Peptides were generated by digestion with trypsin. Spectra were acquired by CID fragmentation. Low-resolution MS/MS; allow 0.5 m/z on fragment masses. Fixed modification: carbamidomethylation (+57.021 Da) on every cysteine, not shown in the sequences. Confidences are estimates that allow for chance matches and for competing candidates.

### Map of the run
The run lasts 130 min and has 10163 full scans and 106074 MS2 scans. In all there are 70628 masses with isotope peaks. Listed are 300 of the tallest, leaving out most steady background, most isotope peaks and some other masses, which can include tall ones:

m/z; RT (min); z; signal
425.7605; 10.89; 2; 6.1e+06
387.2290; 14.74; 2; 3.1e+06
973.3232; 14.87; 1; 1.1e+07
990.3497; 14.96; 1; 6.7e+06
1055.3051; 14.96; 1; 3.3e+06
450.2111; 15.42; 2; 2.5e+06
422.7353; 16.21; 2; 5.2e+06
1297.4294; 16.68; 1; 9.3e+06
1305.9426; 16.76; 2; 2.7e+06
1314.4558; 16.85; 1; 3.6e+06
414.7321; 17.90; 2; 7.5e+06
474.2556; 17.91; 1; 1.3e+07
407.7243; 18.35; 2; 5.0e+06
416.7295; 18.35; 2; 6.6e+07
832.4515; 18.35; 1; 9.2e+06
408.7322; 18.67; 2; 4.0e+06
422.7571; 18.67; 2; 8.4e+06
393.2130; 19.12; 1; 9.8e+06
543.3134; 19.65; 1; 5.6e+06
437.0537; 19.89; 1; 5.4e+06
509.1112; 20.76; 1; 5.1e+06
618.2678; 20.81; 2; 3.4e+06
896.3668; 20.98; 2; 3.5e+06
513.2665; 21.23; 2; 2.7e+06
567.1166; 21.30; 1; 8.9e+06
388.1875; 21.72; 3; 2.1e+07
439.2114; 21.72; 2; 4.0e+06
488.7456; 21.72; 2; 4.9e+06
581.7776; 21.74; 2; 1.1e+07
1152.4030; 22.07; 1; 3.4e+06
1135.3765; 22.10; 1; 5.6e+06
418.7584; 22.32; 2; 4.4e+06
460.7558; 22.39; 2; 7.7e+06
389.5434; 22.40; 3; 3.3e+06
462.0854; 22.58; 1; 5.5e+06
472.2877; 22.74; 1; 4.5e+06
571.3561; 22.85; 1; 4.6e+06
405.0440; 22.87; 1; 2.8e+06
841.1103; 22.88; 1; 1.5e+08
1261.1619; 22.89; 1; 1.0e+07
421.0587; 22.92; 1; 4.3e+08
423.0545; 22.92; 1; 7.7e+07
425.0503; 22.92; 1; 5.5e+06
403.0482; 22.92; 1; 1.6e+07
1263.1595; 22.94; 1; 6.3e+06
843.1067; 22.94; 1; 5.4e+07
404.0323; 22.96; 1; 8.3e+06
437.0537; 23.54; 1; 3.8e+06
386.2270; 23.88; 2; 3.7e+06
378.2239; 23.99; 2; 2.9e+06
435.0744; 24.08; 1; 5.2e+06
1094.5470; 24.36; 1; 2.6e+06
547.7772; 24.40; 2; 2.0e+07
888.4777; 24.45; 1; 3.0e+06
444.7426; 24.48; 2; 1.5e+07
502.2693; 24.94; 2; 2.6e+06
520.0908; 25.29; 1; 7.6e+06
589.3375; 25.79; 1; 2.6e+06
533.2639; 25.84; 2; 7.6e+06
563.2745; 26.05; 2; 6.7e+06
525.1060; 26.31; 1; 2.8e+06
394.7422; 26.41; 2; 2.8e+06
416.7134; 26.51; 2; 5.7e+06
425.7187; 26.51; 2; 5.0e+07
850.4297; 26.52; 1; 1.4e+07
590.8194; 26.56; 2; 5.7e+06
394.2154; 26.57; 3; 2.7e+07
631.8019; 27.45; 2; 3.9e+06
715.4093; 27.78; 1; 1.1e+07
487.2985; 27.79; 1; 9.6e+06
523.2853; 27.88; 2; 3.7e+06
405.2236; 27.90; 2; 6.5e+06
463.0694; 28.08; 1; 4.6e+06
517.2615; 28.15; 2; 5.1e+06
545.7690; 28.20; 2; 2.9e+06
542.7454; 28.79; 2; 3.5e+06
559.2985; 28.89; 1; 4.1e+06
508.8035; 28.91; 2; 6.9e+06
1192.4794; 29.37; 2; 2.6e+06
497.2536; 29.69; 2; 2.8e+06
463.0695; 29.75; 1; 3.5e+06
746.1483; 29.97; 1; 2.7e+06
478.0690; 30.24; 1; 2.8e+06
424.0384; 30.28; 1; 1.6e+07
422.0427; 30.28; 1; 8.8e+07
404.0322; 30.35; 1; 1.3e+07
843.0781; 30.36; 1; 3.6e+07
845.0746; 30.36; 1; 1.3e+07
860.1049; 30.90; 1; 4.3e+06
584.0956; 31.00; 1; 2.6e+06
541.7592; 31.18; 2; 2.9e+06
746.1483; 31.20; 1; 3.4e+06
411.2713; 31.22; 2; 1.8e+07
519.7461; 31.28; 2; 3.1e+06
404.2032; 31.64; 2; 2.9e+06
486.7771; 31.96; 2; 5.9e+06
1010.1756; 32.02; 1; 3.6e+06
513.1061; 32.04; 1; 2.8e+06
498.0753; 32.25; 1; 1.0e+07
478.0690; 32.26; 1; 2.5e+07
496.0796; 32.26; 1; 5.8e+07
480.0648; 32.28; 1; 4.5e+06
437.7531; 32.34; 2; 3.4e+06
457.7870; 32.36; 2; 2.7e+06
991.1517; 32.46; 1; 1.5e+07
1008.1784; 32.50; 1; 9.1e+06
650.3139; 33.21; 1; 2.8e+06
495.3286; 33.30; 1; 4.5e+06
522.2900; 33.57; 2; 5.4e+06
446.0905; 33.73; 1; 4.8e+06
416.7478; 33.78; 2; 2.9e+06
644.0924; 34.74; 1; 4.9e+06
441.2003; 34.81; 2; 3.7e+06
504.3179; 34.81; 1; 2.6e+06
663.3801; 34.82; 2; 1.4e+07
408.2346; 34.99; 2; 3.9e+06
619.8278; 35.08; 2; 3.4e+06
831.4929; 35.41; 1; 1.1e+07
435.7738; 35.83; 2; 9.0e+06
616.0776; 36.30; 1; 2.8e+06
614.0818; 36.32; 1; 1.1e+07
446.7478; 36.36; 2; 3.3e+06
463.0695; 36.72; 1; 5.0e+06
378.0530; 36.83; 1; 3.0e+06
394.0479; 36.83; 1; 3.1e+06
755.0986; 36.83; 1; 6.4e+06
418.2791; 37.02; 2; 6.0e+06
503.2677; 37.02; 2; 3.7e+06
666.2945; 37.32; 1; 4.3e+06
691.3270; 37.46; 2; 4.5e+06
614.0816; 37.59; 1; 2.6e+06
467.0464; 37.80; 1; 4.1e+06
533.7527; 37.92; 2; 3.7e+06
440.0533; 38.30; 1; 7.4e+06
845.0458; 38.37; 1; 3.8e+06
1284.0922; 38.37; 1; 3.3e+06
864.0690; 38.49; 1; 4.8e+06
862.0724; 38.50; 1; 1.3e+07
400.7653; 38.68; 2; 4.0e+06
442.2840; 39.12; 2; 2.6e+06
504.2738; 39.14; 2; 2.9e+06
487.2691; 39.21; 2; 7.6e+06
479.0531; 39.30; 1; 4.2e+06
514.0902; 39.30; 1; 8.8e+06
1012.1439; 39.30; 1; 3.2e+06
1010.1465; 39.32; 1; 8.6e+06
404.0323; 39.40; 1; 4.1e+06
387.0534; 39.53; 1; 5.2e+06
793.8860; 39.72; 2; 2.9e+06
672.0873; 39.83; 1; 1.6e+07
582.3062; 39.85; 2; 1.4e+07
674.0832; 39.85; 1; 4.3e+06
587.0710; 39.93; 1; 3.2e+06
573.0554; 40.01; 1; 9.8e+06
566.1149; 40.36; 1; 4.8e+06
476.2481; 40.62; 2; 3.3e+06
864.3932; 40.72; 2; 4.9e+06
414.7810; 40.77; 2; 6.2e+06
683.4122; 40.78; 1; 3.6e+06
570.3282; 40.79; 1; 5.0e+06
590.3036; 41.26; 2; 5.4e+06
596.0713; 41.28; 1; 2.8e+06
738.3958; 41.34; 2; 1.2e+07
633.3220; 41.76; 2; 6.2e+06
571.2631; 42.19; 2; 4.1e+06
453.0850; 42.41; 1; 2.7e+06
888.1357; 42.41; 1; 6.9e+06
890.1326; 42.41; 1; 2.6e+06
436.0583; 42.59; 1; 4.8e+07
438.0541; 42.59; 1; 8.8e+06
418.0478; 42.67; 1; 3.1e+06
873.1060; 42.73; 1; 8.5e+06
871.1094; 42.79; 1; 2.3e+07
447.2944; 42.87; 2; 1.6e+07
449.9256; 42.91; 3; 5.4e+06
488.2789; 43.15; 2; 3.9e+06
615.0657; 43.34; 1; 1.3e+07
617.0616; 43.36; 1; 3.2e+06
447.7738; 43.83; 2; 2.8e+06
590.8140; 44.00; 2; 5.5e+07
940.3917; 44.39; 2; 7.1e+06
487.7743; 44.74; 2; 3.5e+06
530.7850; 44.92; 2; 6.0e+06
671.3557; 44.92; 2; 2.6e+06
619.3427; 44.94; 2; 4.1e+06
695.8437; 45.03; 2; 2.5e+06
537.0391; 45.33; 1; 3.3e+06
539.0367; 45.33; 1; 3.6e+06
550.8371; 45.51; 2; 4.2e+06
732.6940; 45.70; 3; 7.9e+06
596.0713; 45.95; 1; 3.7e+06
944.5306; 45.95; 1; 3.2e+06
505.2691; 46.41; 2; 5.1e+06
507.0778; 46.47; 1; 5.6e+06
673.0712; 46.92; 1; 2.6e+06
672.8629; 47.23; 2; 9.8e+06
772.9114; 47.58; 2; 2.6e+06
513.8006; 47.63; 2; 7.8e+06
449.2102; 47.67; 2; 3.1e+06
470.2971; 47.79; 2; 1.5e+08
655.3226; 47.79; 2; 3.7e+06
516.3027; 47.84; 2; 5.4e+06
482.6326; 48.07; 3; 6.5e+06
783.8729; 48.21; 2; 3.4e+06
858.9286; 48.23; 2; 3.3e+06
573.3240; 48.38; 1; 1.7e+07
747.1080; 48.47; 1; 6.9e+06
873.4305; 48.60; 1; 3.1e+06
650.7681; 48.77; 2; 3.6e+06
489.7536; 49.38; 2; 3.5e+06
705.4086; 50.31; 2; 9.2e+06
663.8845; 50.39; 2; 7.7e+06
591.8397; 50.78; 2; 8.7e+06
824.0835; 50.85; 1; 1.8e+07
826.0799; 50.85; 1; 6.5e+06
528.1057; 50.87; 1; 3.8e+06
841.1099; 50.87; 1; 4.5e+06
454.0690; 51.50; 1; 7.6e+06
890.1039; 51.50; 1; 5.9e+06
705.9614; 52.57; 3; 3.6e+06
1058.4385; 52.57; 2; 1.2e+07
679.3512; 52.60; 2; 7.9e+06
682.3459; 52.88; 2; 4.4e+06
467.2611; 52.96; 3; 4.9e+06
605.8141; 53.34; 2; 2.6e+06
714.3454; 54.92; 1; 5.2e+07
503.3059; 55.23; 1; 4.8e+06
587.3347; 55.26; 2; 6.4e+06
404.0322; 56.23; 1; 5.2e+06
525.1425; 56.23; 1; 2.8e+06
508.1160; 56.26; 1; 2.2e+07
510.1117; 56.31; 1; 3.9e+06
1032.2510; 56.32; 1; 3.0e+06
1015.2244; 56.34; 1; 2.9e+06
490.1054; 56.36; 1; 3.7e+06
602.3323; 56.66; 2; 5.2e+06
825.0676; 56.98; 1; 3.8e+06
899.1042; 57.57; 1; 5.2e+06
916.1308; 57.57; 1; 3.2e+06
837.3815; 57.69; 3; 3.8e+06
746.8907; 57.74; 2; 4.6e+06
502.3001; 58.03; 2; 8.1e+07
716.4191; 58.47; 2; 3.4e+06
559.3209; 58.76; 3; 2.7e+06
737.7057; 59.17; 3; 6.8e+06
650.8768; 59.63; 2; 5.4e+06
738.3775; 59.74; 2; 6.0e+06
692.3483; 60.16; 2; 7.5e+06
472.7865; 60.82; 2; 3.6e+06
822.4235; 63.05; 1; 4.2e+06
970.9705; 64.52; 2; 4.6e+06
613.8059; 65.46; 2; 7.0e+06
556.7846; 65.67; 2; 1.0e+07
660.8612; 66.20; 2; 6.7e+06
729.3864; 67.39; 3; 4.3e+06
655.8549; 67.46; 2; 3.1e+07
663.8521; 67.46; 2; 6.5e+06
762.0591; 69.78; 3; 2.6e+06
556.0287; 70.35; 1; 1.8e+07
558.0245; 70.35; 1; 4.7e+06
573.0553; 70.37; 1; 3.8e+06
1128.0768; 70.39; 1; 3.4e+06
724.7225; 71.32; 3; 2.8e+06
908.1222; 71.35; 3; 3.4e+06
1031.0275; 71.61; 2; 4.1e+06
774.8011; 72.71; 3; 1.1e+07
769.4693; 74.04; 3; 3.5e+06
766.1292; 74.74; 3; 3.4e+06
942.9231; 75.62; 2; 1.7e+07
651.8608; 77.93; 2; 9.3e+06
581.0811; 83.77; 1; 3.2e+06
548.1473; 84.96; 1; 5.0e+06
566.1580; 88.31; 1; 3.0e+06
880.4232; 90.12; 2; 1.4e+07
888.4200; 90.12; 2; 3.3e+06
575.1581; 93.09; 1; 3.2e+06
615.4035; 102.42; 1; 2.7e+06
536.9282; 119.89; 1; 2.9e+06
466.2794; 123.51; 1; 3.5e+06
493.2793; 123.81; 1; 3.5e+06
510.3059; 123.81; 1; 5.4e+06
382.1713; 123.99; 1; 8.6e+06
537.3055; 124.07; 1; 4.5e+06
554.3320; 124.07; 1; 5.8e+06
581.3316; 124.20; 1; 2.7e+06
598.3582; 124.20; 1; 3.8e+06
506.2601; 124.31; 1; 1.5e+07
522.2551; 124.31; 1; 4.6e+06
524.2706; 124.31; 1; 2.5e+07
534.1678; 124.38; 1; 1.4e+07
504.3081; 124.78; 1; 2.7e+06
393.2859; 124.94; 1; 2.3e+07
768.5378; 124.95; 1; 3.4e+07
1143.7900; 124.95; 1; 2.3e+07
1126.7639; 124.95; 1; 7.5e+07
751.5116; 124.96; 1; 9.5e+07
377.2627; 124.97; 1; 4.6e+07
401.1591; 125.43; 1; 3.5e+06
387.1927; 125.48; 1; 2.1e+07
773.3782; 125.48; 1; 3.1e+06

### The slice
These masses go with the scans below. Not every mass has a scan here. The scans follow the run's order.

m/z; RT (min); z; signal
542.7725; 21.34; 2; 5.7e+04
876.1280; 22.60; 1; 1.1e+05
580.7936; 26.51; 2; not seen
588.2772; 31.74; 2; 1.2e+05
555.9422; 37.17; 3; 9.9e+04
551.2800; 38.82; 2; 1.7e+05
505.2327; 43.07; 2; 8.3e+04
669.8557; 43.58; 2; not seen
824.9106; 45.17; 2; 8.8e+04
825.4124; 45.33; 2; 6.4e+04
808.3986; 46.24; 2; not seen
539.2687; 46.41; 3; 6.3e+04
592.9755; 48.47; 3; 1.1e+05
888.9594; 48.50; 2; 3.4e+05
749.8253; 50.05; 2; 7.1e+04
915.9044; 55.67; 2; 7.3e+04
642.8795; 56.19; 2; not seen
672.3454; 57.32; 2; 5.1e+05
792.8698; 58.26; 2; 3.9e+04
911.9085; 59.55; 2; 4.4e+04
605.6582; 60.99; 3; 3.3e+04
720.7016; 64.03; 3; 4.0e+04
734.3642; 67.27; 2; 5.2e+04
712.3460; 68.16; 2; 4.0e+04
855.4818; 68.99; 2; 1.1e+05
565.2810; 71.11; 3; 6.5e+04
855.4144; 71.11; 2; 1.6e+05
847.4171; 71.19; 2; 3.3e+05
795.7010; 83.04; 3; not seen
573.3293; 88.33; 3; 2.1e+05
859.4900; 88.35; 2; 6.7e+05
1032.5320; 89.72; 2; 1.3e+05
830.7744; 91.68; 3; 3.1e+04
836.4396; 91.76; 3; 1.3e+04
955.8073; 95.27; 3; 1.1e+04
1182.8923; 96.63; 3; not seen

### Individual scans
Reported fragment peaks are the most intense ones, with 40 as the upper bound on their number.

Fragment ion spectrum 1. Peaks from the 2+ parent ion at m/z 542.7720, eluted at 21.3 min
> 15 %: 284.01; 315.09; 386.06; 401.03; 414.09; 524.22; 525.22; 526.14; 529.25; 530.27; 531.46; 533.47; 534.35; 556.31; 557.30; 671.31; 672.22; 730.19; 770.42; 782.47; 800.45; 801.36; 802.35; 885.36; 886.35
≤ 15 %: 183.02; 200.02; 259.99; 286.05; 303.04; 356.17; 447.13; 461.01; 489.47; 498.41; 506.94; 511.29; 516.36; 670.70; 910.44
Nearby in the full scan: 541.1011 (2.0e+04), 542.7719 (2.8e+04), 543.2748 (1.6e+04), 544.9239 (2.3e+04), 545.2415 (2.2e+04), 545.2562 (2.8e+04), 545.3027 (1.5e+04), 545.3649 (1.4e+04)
Matched peaks:
y2 +QR 303.04
y5 +PGV 556.31
y6 +D 671.31
y7 +V 770.42
y8 +D 885.36
b2 +AQ 200.02
b3 +D 315.09
b4 +V 414.09
b5 +D 529.25
b8 +PGV 782.47
b9 +Q 910.44
y2-NH3 286.05
y9-H2O(2+) 498.41
b2-NH3 183.02
b5-H2O 511.29
parent-H2O(2+) 533.47
b5+i 530.27
y5+i 557.30
y6+i 672.22
y8+i 886.35
Top candidate: AQDVDPGVQR
Confidence: 99%

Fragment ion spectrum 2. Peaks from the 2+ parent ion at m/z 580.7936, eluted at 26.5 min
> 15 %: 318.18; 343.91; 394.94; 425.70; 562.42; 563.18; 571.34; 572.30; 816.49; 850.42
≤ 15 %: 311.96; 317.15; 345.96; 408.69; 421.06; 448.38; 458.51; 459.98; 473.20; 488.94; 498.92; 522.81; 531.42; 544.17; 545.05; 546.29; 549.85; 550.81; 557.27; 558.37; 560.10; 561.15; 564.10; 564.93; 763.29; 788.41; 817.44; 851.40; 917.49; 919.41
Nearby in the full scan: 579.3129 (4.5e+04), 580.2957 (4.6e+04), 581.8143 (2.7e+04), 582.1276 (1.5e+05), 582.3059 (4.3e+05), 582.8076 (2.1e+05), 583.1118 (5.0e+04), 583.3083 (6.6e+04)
Matched peaks:
y5 473.20
b10 917.49
b6-H2O 557.27
a5 448.38
parent-H2O(2+) 571.34
Top candidate: TSTDAVIGGDPK
Confidence: 60%
Lower-ranked matches: DMPEVKNGAAK via the M+1 peak - 5%
The fragments do not clearly separate these candidates.

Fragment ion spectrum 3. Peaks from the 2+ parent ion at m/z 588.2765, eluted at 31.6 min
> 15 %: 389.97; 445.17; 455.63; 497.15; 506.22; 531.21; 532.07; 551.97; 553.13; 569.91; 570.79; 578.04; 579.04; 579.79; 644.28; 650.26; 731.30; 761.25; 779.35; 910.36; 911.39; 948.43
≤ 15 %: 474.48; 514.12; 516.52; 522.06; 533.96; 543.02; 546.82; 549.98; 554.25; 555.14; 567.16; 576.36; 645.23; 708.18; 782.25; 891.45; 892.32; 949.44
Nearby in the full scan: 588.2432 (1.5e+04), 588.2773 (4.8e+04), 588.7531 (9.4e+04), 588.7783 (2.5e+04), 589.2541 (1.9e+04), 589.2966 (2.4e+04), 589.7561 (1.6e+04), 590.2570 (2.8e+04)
Matched peaks:
y6 644.28
y7 +S 731.30
y8 +C 891.45
y9 +G 948.43
y10(2+) +I 531.21
b5 445.17
b6-H2O 514.12
parent-H2O(2+) 579.04
y6+i 645.23
y9+i 949.44
Top candidate: GGIGCSPGDLSR
Confidence: 99%

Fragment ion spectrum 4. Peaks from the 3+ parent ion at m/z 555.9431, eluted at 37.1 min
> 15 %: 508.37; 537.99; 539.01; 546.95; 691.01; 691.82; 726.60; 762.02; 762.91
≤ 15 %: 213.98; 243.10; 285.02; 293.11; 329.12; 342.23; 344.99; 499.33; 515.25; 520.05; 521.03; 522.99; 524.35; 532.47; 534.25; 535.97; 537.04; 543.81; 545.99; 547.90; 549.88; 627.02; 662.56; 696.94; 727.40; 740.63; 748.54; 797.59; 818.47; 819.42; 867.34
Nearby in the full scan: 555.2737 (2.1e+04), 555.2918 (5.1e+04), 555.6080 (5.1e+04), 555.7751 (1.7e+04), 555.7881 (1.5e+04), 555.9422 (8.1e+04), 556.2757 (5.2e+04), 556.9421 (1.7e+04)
Matched peaks:
y10(2+) 627.02
y11(2+) +A 662.56
y12(2+) +G 691.01
y13(2+) +A 726.60
y14(2+) +A 762.02
y14(3+) 508.37
b3 +AAA 213.98
b4 +A 285.02
y2-NH3 243.10
Top candidate: AAAAGAAHPTYFEM[Oxidation]IK via the M+1 peak
Confidence: 99%

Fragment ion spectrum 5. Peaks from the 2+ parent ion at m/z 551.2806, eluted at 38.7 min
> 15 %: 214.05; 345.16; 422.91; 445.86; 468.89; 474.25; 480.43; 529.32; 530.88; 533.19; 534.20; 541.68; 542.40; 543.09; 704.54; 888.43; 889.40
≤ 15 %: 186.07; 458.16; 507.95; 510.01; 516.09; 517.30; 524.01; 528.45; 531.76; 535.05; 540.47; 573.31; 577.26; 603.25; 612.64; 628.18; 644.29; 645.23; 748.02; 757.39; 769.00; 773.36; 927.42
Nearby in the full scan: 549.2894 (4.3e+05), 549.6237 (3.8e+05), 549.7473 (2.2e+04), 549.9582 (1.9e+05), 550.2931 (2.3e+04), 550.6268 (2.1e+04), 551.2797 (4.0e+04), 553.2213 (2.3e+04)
Matched peaks:
y3 +GLR 345.16
y4 +E 474.25
y5 +V 573.31
y6 +A 644.29
y7 +E 773.36
y8 +D 888.43
b2 +NV 214.05
b4 +DE 458.16
b5 +A 529.32
b6 +V 628.18
b7 +E 757.39
b9 +GL 927.42
a2 186.07
parent-H2O(2+) 542.40
y8+i 889.40
Top candidate: NVDEAVEGLR
Confidence: 99%

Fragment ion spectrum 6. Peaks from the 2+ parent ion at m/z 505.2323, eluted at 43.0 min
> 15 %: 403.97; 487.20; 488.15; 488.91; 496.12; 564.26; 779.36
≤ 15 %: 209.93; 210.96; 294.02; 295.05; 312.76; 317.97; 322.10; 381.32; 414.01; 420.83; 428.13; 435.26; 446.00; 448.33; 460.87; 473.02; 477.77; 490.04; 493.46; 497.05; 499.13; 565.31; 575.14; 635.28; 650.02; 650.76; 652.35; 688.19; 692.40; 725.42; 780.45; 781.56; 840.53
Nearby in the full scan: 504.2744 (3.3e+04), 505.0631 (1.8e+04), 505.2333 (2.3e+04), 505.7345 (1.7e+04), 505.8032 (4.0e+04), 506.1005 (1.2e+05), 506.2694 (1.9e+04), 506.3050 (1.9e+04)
Matched peaks:
y2 +FR 322.10
y3 +L 435.26
y4 +E 564.26
y5 +A 635.28
y6 +G 692.40
y7 +S 779.36
b3 +DDS 317.97
b5 +GA 446.00
b6 +E 575.14
b7 +L 688.19
b5-H2O 428.13
parent-H2O(2+) 496.12
y4+i 565.31
y7+i 780.45
Top candidate: DDSGAELFR
Confidence: 99%

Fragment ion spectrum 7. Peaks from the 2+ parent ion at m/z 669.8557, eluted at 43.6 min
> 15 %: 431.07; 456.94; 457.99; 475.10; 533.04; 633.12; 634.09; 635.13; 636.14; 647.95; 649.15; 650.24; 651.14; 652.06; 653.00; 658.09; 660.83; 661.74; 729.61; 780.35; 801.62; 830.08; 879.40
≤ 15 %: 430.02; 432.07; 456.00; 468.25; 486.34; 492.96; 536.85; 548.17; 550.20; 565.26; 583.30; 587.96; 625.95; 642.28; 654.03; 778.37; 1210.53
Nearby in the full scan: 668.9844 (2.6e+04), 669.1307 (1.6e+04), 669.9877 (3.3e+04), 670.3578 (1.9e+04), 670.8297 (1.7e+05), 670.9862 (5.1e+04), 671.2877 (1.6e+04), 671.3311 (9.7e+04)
Matched peaks:
y4 486.34
y5 +Y 649.15
y6 +E 778.37
y10 1210.53
y4-H2O 468.25
parent-H2O(2+) 660.83
Top candidate: KGEFVEYIPTR
Confidence: 98%

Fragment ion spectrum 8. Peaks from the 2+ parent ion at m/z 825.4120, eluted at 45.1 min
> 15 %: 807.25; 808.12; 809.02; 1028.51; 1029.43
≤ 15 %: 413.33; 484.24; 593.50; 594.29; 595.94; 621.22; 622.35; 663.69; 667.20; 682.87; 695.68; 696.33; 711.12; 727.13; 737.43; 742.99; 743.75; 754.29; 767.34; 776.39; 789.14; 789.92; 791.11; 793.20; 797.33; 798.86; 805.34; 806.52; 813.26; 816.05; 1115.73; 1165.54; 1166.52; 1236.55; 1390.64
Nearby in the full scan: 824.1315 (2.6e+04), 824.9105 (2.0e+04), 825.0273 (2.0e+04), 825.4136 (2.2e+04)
Matched peaks:
y5 667.20
y8 +PTY 1028.51
y9 +H 1165.54
y10 +A 1236.55
y12(2+) +GA 682.87
b6 413.33
b7 +A 484.24
b8 +H 621.22
y6-NH3 813.26
b15-H2O(2+) 742.99
parent-H2O(2+) 816.05
y9+i 1166.52
Top candidate: AAAAGAAHPTYFEMIK via the M+1 peak
Confidence: 99%

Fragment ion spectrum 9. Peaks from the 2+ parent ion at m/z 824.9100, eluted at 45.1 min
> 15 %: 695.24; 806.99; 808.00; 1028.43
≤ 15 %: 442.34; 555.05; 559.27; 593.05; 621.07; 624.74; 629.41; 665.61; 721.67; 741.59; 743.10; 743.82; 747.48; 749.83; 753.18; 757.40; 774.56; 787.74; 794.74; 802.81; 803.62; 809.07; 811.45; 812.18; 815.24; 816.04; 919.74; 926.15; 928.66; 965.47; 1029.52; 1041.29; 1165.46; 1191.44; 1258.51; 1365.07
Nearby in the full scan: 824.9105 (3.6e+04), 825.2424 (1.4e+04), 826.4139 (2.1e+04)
Matched peaks:
y8 1028.43
y9 +H 1165.46
b13 1258.51
b14(2+) +M 695.24
b8 or b13-H2O(2+) 621.07
y8+i 1029.52
Top candidate: AAAAGAAHPTYFEMIK
Confidence: 90%

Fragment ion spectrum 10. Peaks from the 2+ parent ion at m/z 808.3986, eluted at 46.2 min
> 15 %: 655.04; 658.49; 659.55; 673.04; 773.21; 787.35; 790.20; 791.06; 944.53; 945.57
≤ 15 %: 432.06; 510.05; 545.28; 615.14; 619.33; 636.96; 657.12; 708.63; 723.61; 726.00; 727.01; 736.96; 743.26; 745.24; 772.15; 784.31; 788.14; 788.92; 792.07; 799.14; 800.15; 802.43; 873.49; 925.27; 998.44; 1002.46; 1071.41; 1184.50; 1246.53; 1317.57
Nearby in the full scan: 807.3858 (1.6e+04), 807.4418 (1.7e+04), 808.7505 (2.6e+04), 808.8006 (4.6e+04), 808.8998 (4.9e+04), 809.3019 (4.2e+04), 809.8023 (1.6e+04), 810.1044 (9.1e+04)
Matched peaks:
y3 +QER 432.06
y4 +L 545.28
y6 +SL 745.24
y7 +G 802.43
y8 +A 873.49
y9 +E 1002.46
y11 +DE 1246.53
y12 +A 1317.57
y12(2+) 659.55
b7 743.26
b11 1071.41
b12 +L 1184.50
y7-H2O 784.31
Top candidate: VAQADEEAGSLLQER
Confidence: 99%

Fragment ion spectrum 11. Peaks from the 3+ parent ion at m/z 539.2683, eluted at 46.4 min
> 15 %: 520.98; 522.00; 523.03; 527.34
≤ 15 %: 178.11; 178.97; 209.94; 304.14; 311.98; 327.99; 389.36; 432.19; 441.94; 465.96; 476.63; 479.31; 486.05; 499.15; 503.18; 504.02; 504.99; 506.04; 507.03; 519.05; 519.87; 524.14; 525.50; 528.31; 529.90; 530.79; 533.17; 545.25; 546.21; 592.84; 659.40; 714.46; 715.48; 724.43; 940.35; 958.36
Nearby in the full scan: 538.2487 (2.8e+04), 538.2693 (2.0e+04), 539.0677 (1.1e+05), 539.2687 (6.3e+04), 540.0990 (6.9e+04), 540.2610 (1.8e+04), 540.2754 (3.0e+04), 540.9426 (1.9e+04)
Same neutral mass as scan 10, at another charge and at about the same time. Recurring here: that scan's y3, y4 and y12(2+).
Matched peaks:
y2 +ER 304.14
y3 +Q 432.19
y4 +L 545.25
y12(2+) 659.40
b10 958.36
b12(2+) +LL 592.84
y4-H2O or b11-H2O(2+) 527.34
y4+i 546.21
Top candidate: VAQADEEAGSLLQER
Confidence: 90%

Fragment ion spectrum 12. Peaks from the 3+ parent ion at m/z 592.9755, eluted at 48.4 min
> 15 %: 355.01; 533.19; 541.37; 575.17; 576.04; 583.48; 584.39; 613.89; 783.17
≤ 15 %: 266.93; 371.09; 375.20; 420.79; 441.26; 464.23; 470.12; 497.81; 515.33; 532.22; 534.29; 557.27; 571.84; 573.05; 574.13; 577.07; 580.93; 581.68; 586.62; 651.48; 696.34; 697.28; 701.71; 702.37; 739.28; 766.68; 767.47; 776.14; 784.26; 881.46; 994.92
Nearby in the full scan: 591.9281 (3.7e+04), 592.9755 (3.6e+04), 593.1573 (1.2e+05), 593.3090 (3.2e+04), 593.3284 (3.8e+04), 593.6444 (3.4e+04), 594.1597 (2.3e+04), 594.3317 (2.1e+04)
Matched peaks:
y3 +NNK 375.20
y5 +GT 533.19
y6 +Y 696.34
y7 +S 783.17
y15(2+) 776.14
b4 470.12
b7 +PTA 739.28
b9 +AA 881.46
b9(2+) 441.26
b10(2+) +L 497.81
b11(2+) +S 541.37
b13(2+) +YG 651.48
b14(2+) +T 701.71
y5-H2O 515.33
b11-H2O(2+) 532.22
b12-H2O(2+) 613.89
y5+i 534.29
y6+i 697.28
y7+i 784.26
Top candidate: IINEPTAAALSYGTNNK
Confidence: 99%

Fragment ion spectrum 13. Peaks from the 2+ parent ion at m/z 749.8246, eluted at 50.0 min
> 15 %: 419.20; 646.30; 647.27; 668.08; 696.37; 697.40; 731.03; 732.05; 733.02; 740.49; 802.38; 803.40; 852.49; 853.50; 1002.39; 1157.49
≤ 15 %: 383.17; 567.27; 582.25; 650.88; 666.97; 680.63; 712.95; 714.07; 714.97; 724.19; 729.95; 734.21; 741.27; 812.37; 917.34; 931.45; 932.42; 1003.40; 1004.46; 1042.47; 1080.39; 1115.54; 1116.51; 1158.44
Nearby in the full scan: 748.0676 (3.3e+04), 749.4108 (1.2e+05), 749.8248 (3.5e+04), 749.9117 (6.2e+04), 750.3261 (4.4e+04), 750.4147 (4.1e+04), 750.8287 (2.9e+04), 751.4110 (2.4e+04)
Matched peaks:
y3 +PFR 419.20
y4 +Y 582.25
y5 +D 697.40
y6 +D 812.37
y8 +TE 1042.47
y9 +D 1157.49
b8 802.38
b9 +D 917.34
b10 +Y 1080.39
b8+i 803.40
y9+i 1158.44
Top candidate: NGGIDTEDDYPFR
Confidence: 99%

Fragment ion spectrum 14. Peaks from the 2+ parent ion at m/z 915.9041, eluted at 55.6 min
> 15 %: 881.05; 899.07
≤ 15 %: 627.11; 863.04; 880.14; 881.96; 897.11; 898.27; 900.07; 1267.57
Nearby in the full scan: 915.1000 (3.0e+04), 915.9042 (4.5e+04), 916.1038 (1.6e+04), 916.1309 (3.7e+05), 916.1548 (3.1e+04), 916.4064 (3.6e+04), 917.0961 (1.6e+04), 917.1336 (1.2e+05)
Matched peaks:
y11 1267.57
Top candidate: EEGTFDELSNTGEQFK
Confidence: 60%

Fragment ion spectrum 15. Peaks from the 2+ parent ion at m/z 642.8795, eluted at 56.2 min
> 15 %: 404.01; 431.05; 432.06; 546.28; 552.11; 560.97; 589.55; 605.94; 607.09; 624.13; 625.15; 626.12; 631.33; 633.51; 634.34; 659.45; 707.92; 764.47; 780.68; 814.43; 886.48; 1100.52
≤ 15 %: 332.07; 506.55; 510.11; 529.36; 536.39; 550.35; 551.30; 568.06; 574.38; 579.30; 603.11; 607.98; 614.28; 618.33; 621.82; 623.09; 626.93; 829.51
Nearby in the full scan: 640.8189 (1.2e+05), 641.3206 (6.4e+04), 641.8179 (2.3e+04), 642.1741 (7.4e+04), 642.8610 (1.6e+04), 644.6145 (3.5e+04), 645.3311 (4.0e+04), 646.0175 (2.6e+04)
Matched peaks:
y3 +GQK 332.07
y5 +TI 546.28
y6 +I 659.45
y8 +NL 886.48
y10 +DV 1100.52
parent-H2O(2+) 633.51
Top candidate: IADVNLITIGQK
Confidence: 90%

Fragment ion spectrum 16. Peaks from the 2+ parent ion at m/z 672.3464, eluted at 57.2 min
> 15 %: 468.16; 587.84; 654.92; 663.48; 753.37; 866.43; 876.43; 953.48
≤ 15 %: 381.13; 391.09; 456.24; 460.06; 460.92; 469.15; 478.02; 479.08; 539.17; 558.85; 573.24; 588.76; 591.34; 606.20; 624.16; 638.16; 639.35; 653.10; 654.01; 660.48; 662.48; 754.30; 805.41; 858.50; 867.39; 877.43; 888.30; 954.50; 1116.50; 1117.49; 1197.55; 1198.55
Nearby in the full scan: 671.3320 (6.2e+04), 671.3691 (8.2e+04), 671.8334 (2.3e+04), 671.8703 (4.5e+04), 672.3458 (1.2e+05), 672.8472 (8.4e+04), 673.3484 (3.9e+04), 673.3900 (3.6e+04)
Matched peaks:
y3 +AYK 381.13
y4 +S 468.16
y5 +A 539.17
y7 +DV 753.37
y8 +L 866.43
y9 +S 953.48
y10 +Y 1116.50
y10(2+) 558.85
b4 391.09
b5 +S 478.02
b6 +L 591.34
b8 +DV 805.41
b9 +A 876.43
b12 +SAY 1197.55
b5-H2O 460.06
b6-H2O 573.24
b9-H2O 858.50
parent-H2O(2+) 663.48
y4+i 469.15
y7+i 754.30
y8+i 867.39
b9+i 877.43
y9+i 954.50
y10+i 1117.49
b12+i 1198.55
Top candidate: GGLYSLDVASAYK
Confidence: 99%

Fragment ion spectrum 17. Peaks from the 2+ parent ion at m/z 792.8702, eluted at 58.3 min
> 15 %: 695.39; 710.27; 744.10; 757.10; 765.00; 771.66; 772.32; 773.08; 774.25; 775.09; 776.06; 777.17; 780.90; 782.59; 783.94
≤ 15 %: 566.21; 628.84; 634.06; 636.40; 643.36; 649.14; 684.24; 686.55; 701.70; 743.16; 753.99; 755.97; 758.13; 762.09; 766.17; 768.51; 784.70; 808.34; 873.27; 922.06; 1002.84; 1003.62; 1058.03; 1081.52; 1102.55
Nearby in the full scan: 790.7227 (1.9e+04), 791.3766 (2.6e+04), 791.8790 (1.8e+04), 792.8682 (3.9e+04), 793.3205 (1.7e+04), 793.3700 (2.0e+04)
Matched peaks:
y4 566.21
y5 +E 695.39
y6 +L 808.34
y8 +CL 1081.52
b8-NH3 873.27
parent-H2O(2+) 783.94
Top candidate: QNSSSCLLEDIYR
Confidence: 90%

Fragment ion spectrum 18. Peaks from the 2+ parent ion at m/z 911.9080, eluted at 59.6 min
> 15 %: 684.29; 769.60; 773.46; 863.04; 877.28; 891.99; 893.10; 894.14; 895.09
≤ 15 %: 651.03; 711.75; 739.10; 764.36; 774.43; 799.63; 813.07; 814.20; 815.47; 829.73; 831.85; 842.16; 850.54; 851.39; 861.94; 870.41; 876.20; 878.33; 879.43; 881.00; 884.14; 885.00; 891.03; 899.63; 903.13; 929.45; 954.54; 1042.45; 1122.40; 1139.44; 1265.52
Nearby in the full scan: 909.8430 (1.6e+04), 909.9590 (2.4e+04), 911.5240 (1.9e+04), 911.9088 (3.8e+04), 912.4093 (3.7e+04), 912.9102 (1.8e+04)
Matched peaks:
y5 684.29
y6 +M 815.47
y7 +N 929.45
y8 +L 1042.45
y12(2+) 773.46
b7 894.14
b9 +NM 1139.44
b7-H2O 876.20
b7-NH3 877.28
b9-NH3 1122.40
b6-NH3 or y12-H2O(2+) 764.36
parent-H2O(2+) 903.13
b7-NH3+i 878.33
Top candidate: YNPYQDLNMPYNYK
Confidence: 90%

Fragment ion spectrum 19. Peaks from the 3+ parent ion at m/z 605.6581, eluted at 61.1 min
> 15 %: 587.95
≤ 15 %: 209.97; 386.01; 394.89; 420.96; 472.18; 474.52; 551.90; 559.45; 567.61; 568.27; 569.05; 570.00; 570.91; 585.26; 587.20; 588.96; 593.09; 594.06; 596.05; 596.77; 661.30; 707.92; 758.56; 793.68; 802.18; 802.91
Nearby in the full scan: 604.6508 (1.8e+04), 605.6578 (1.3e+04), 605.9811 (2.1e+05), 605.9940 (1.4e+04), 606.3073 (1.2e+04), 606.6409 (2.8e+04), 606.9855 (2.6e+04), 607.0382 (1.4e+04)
Matched peaks:
y14(2+) 707.92
b3-H2O 209.97
Top candidate: GGLATPVGGGVSSLNMQLR via the M+1 peak
Confidence: 90%

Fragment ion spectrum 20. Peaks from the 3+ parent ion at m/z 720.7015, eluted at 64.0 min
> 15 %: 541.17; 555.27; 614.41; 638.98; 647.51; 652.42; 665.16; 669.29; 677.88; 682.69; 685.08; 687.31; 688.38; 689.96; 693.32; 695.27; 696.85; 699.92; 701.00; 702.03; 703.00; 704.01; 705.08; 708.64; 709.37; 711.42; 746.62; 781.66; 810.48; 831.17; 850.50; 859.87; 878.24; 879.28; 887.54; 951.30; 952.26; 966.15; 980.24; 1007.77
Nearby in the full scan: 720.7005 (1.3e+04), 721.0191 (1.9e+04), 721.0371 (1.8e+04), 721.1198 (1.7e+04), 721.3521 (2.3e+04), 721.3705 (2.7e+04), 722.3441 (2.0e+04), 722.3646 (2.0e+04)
Matched peaks:
y5 665.16
y11(2+) 647.51
y12(2+) +V 696.85
y13(2+) +V 746.62
y15(2+) +GA 810.48
y16(2+) +V 859.87
b5 541.17
b7 +GA 669.29
b18(2+) 951.30
b19(2+) +L 1007.77
b7-NH3 652.42
b9-NH3 850.50
b14-H2O(2+) 689.96
Top candidate: LVNDVGAVVNNDADVNQYLK
Confidence: 90%

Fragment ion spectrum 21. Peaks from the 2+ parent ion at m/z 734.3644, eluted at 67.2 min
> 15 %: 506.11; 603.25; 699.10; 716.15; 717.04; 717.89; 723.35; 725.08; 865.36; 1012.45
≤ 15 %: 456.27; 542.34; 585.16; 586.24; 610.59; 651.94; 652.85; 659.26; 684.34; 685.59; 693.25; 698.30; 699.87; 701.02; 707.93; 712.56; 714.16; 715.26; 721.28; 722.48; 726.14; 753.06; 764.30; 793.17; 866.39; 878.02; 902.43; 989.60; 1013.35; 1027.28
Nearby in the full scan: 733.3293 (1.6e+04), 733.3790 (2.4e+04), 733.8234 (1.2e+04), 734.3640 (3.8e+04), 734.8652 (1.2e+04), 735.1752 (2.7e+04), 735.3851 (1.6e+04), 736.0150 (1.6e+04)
Matched peaks:
y6 721.28
y8 +GS 865.36
y9 +F 1012.45
b4 456.27
b5 +F 603.25
b5-H2O 585.16
y8+i 866.39
y9+i 1013.35
Top candidate: DNILFGSPFQSSR
Confidence: 90%

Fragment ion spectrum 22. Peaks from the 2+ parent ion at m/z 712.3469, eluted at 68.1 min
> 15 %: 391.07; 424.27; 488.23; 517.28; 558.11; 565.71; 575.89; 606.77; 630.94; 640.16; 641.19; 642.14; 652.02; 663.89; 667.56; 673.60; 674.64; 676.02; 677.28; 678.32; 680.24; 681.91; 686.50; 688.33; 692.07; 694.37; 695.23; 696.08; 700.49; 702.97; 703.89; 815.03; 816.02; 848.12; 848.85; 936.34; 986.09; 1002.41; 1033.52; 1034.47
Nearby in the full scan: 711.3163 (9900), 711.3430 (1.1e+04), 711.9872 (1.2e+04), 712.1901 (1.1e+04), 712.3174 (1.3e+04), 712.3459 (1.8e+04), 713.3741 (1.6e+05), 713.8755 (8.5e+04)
Matched peaks:
y9 1033.52
y9(2+) 517.28
y12(2+) +GFD 677.28
b4 391.07
b5 or y4 488.23
b9 or y8 936.34
parent-H2O(2+) 702.97
y9+i 1034.47
Top candidate: AGFDPDAYVAELR
Confidence: 90%

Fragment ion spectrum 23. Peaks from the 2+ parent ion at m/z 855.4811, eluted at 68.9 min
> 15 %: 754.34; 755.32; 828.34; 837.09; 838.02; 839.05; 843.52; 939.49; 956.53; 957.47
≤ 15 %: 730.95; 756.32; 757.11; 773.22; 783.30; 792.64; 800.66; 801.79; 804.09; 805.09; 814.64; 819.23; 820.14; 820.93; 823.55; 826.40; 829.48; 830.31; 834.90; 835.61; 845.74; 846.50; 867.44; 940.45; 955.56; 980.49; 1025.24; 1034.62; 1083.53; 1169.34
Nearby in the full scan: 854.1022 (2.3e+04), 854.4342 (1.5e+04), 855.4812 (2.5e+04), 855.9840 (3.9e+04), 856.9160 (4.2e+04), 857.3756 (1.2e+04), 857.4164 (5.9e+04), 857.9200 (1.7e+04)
Matched peaks:
y7 754.34
y8 +L 867.44
y9 +L 980.49
b7 843.52
b8 +L 956.53
b7-NH3 826.40
b8-NH3 939.49
parent-H2O(2+) 846.50
y7+i 755.32
b8-NH3+i 940.45
b8+i 957.47
Top candidate: LVQNFQLLPPLGQDK
Confidence: 60%

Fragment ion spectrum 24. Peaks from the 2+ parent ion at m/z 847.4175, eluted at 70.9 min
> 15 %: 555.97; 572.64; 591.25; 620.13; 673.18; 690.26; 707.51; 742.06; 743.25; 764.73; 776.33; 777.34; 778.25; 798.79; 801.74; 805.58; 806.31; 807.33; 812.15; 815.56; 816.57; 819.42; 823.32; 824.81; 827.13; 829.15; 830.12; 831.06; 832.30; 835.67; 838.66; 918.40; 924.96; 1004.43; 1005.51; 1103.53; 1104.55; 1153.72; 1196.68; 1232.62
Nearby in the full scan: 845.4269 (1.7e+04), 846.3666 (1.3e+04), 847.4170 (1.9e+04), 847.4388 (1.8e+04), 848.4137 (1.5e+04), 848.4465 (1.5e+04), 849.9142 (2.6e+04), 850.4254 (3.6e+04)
Matched peaks:
y7 776.33
y9 +DL 1004.43
y10 +V 1103.53
y11 +E 1232.62
b5 591.25
b6 +V 690.26
b8 +DL 918.40
b6-NH3 or y12(2+) 673.18
parent-H2O(2+) 838.66
y7+i 777.34
y9+i 1005.51
y10+i 1104.55
Top candidate: FSNLEVDLPAMMAQK
Confidence: 90%

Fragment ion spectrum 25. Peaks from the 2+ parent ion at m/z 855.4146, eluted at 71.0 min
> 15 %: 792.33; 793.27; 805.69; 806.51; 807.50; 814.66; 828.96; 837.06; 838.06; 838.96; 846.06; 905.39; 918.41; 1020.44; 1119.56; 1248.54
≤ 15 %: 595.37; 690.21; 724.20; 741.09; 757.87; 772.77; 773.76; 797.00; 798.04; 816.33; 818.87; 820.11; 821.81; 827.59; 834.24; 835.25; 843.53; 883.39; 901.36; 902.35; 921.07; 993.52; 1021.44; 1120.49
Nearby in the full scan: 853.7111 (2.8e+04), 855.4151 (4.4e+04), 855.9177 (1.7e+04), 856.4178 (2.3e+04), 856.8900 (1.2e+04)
Matched peaks:
y7 792.33
y8 +L 905.39
y9 +D 1020.44
y10 +V 1119.56
y11 +E 1248.54
b6 690.21
b8 +DL 918.41
b8-NH3 901.36
y7+i 793.27
b8-NH3+i 902.35
y9+i 1021.44
y10+i 1120.49
Top candidate: FSNLEVDLPAM[Oxidation]MAQK
Confidence: 50%
Lower-ranked matches: FSNLEVDLPAMM[Oxidation]AQK - 40%
Too few site-determining ions to place the modification firmly.

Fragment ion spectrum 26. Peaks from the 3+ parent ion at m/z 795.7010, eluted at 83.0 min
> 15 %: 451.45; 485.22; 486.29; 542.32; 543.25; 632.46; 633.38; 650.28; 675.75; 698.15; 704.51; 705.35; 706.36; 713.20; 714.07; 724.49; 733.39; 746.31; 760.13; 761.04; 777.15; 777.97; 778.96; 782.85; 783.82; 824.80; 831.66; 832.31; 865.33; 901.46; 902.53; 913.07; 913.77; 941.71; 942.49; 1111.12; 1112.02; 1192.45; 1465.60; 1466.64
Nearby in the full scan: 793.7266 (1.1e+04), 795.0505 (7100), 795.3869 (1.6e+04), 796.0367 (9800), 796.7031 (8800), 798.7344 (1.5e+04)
Matched peaks:
y6 650.28
y9 +GAS 865.33
y14(2+) 675.75
y15(2+) +P 724.49
y16(2+) +A 760.13
y18(2+) +CF 913.77
b13(2+) 704.51
b14(2+) +L 761.04
b22-H2O(2+) 1111.12
b16(2+) or y17-H2O(2+) 824.80
Top candidate: MDELACFAPGMLALGASGYGPEK
Confidence: 90%

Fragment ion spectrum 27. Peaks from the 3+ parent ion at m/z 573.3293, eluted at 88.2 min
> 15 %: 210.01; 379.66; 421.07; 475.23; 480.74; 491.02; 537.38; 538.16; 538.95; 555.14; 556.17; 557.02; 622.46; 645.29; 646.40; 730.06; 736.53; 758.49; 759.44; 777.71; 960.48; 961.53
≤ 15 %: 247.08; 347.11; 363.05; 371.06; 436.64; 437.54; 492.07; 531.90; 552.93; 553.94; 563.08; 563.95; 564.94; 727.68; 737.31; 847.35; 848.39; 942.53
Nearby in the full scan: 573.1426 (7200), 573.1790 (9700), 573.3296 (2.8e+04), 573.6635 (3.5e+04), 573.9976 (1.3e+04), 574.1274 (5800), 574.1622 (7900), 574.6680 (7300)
Matched peaks:
y3 +SLK 347.11
y6 +GLQ 645.29
y7 +L 758.49
y7(2+) 379.66
y8(2+) +L 436.64
y14(2+) 736.53
b2 +VF 247.08
b8 847.35
b9 +L 960.48
b9(2+) 480.74
b10(2+) +L 537.38
b14(2+) 730.06
b9-H2O 942.53
y4 or b4 475.23
y12(2+) or b12(2+) 622.46
y6+i 646.40
b9+i 961.53
Top candidate: VFLDSGDLLLGLQSLK
Confidence: 90%

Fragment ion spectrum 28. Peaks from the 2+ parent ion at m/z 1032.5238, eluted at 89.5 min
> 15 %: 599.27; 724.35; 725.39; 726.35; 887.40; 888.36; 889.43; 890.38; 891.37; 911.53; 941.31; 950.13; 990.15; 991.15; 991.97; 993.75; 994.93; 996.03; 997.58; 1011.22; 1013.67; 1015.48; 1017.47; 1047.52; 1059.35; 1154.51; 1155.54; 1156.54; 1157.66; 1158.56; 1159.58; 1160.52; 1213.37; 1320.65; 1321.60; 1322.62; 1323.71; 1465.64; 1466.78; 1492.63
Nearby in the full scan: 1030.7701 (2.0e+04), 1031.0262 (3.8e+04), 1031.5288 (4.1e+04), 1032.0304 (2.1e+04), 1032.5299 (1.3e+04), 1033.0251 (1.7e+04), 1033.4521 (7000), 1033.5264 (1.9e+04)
Matched peaks:
y5 599.27
y8 +YDI 990.15
y9 +G 1047.52
y10 +L 1160.52
b9 1017.47
b13 1465.64
b13+i 1466.78
Top candidate: MIQAVDDMLGYDIPELLK
Confidence: 60%

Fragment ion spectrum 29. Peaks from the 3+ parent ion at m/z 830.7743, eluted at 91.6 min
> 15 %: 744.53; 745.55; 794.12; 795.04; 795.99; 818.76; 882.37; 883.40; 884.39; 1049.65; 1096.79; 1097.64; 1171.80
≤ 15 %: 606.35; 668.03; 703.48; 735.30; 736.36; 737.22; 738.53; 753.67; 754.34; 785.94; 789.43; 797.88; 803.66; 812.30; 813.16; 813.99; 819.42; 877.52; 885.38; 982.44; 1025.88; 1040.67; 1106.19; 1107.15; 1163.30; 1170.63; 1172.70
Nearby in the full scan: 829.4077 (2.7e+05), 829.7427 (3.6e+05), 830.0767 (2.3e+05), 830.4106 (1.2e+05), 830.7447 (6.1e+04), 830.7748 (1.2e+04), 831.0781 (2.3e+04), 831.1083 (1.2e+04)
Matched peaks:
y6 744.53
b24-H2O(2+) 1163.30
y14(2+) or b17(2+) 795.04
b11-H2O or y8-H2O 882.37
y8-NH3 or b11-NH3 883.40
Top candidate: AGVLVGTGMGGLQVFSDGVQNLLEK via the M+1 peak
Confidence: 30%
Lower-ranked matches: HKLGVADFDLLTM[Oxidation]IGKGAFGEVR - 20%
The fragments do not clearly separate these candidates.

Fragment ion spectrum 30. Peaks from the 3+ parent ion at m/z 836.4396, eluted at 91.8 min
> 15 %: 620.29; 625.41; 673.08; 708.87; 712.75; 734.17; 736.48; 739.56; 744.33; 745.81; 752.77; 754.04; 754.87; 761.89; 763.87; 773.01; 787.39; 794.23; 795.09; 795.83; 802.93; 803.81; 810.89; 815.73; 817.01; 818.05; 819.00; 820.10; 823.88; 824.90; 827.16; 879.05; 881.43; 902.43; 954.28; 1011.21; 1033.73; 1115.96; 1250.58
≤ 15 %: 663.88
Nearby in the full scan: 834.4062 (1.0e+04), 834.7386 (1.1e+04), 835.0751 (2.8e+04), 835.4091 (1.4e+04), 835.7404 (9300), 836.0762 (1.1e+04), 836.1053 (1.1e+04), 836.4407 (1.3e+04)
Matched peaks:
y6 744.33
y11(2+) 625.41
y14(2+) +LQV 795.83
y15(2+) +G 823.88
y20(2+) 1033.73
b16(2+) 745.81
b17(2+) +D 803.81
b19(2+) +GV 881.43
b23(2+) 1115.96
Top candidate: AGVLVGTGM[Oxidation]GGLQVFSDGVQNLLEK via the M+2 peak
Confidence: 55%

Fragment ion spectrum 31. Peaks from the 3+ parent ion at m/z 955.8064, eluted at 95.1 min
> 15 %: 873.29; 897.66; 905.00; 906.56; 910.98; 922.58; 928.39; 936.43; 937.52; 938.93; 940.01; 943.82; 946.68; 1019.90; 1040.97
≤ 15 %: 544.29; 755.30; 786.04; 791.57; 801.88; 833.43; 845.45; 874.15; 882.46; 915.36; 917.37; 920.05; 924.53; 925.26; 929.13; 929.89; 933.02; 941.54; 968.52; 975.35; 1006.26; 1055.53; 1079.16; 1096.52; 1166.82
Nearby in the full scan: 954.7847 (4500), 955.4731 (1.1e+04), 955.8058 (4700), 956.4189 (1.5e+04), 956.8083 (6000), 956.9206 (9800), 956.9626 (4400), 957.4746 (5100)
Matched peaks: no ion series assigned
Top candidate: unknown

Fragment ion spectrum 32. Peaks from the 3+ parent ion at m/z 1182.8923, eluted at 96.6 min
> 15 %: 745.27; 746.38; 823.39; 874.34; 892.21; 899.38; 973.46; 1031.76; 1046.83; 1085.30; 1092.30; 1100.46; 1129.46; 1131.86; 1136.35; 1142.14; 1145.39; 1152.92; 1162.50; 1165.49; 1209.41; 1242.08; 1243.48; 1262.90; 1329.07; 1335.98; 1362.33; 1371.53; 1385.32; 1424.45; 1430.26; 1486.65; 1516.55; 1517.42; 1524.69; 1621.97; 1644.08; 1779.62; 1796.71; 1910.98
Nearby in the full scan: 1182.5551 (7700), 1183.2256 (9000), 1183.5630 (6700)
Matched peaks:
y7 745.27
y8 +E 874.34
y9 +V 973.46
y10 +Y 1136.35
y14 1524.69
y19(2+) 1031.76
y21(2+) +EN 1152.92
y22(2+) +I 1209.41
y26(2+) 1424.45
y28(2+) +GE 1517.42
b11 1129.46
b13 +IE 1371.53
b17 1796.71
b17(2+) 899.38
b22(2+) 1162.50
Top candidate: DLDAVGENGEEIENPLTLLN[Deamidated]DASYVEPLGNCGK
Confidence: 65%
Lower-ranked matches: DLDAVGENGEEIENPLTLLNDASYVEPLGNCGK via the M+1 peak - 15%; DLDAVGENGEEIEN[Deamidated]PLTLLNDASYVEPLGNCGK - 5%
A deamidated peptide is hard to tell from a heavier isotope of the unmodified one.

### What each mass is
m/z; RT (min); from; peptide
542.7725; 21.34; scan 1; AQDVDPGVQR
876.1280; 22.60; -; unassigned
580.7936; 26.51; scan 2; TSTDAVIGGDPK (uncertain)
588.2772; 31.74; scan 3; GGIGCSPGDLSR
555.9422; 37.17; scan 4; AAAAGAAHPTYFEM[Oxidation]IK via the M+1 peak
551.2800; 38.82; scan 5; NVDEAVEGLR
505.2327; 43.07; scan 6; DDSGAELFR
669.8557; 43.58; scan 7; KGEFVEYIPTR
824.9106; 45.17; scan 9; AAAAGAAHPTYFEMIK
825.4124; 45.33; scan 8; AAAAGAAHPTYFEMIK via the M+1 peak
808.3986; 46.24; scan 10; VAQADEEAGSLLQER
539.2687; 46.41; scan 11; VAQADEEAGSLLQER
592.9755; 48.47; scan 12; IINEPTAAALSYGTNNK
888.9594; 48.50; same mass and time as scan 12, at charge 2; IINEPTAAALSYGTNNK
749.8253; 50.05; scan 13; NGGIDTEDDYPFR
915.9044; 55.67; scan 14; EEGTFDELSNTGEQFK (uncertain)
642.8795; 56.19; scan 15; IADVNLITIGQK
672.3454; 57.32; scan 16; GGLYSLDVASAYK
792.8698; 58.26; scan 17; QNSSSCLLEDIYR
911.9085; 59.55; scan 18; YNPYQDLNMPYNYK
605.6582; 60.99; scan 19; GGLATPVGGGVSSLNMQLR via the M+1 peak
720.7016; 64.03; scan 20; LVNDVGAVVNNDADVNQYLK
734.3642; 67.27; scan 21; DNILFGSPFQSSR
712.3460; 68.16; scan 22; AGFDPDAYVAELR
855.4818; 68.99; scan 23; LVQNFQLLPPLGQDK (uncertain)
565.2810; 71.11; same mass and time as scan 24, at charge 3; FSNLEVDLPAMMAQK
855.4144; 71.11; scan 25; FSNLEVDLPAM[Oxidation]MAQK (site uncertain)
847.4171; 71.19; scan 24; FSNLEVDLPAMMAQK
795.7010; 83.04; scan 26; MDELACFAPGMLALGASGYGPEK
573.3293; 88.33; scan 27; VFLDSGDLLLGLQSLK
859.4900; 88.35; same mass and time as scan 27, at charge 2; VFLDSGDLLLGLQSLK
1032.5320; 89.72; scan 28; MIQAVDDMLGYDIPELLK (uncertain)
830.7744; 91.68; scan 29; AGVLVGTGMGGLQVFSDGVQNLLEK via the M+1 peak (only a guess)
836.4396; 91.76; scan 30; AGVLVGTGM[Oxidation]GGLQVFSDGVQNLLEK via the M+2 peak (uncertain)
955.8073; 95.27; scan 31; unassigned
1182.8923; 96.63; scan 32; DLDAVGENGEEIENPLTLLN[Deamidated]DASYVEPLGNCGK (uncertain)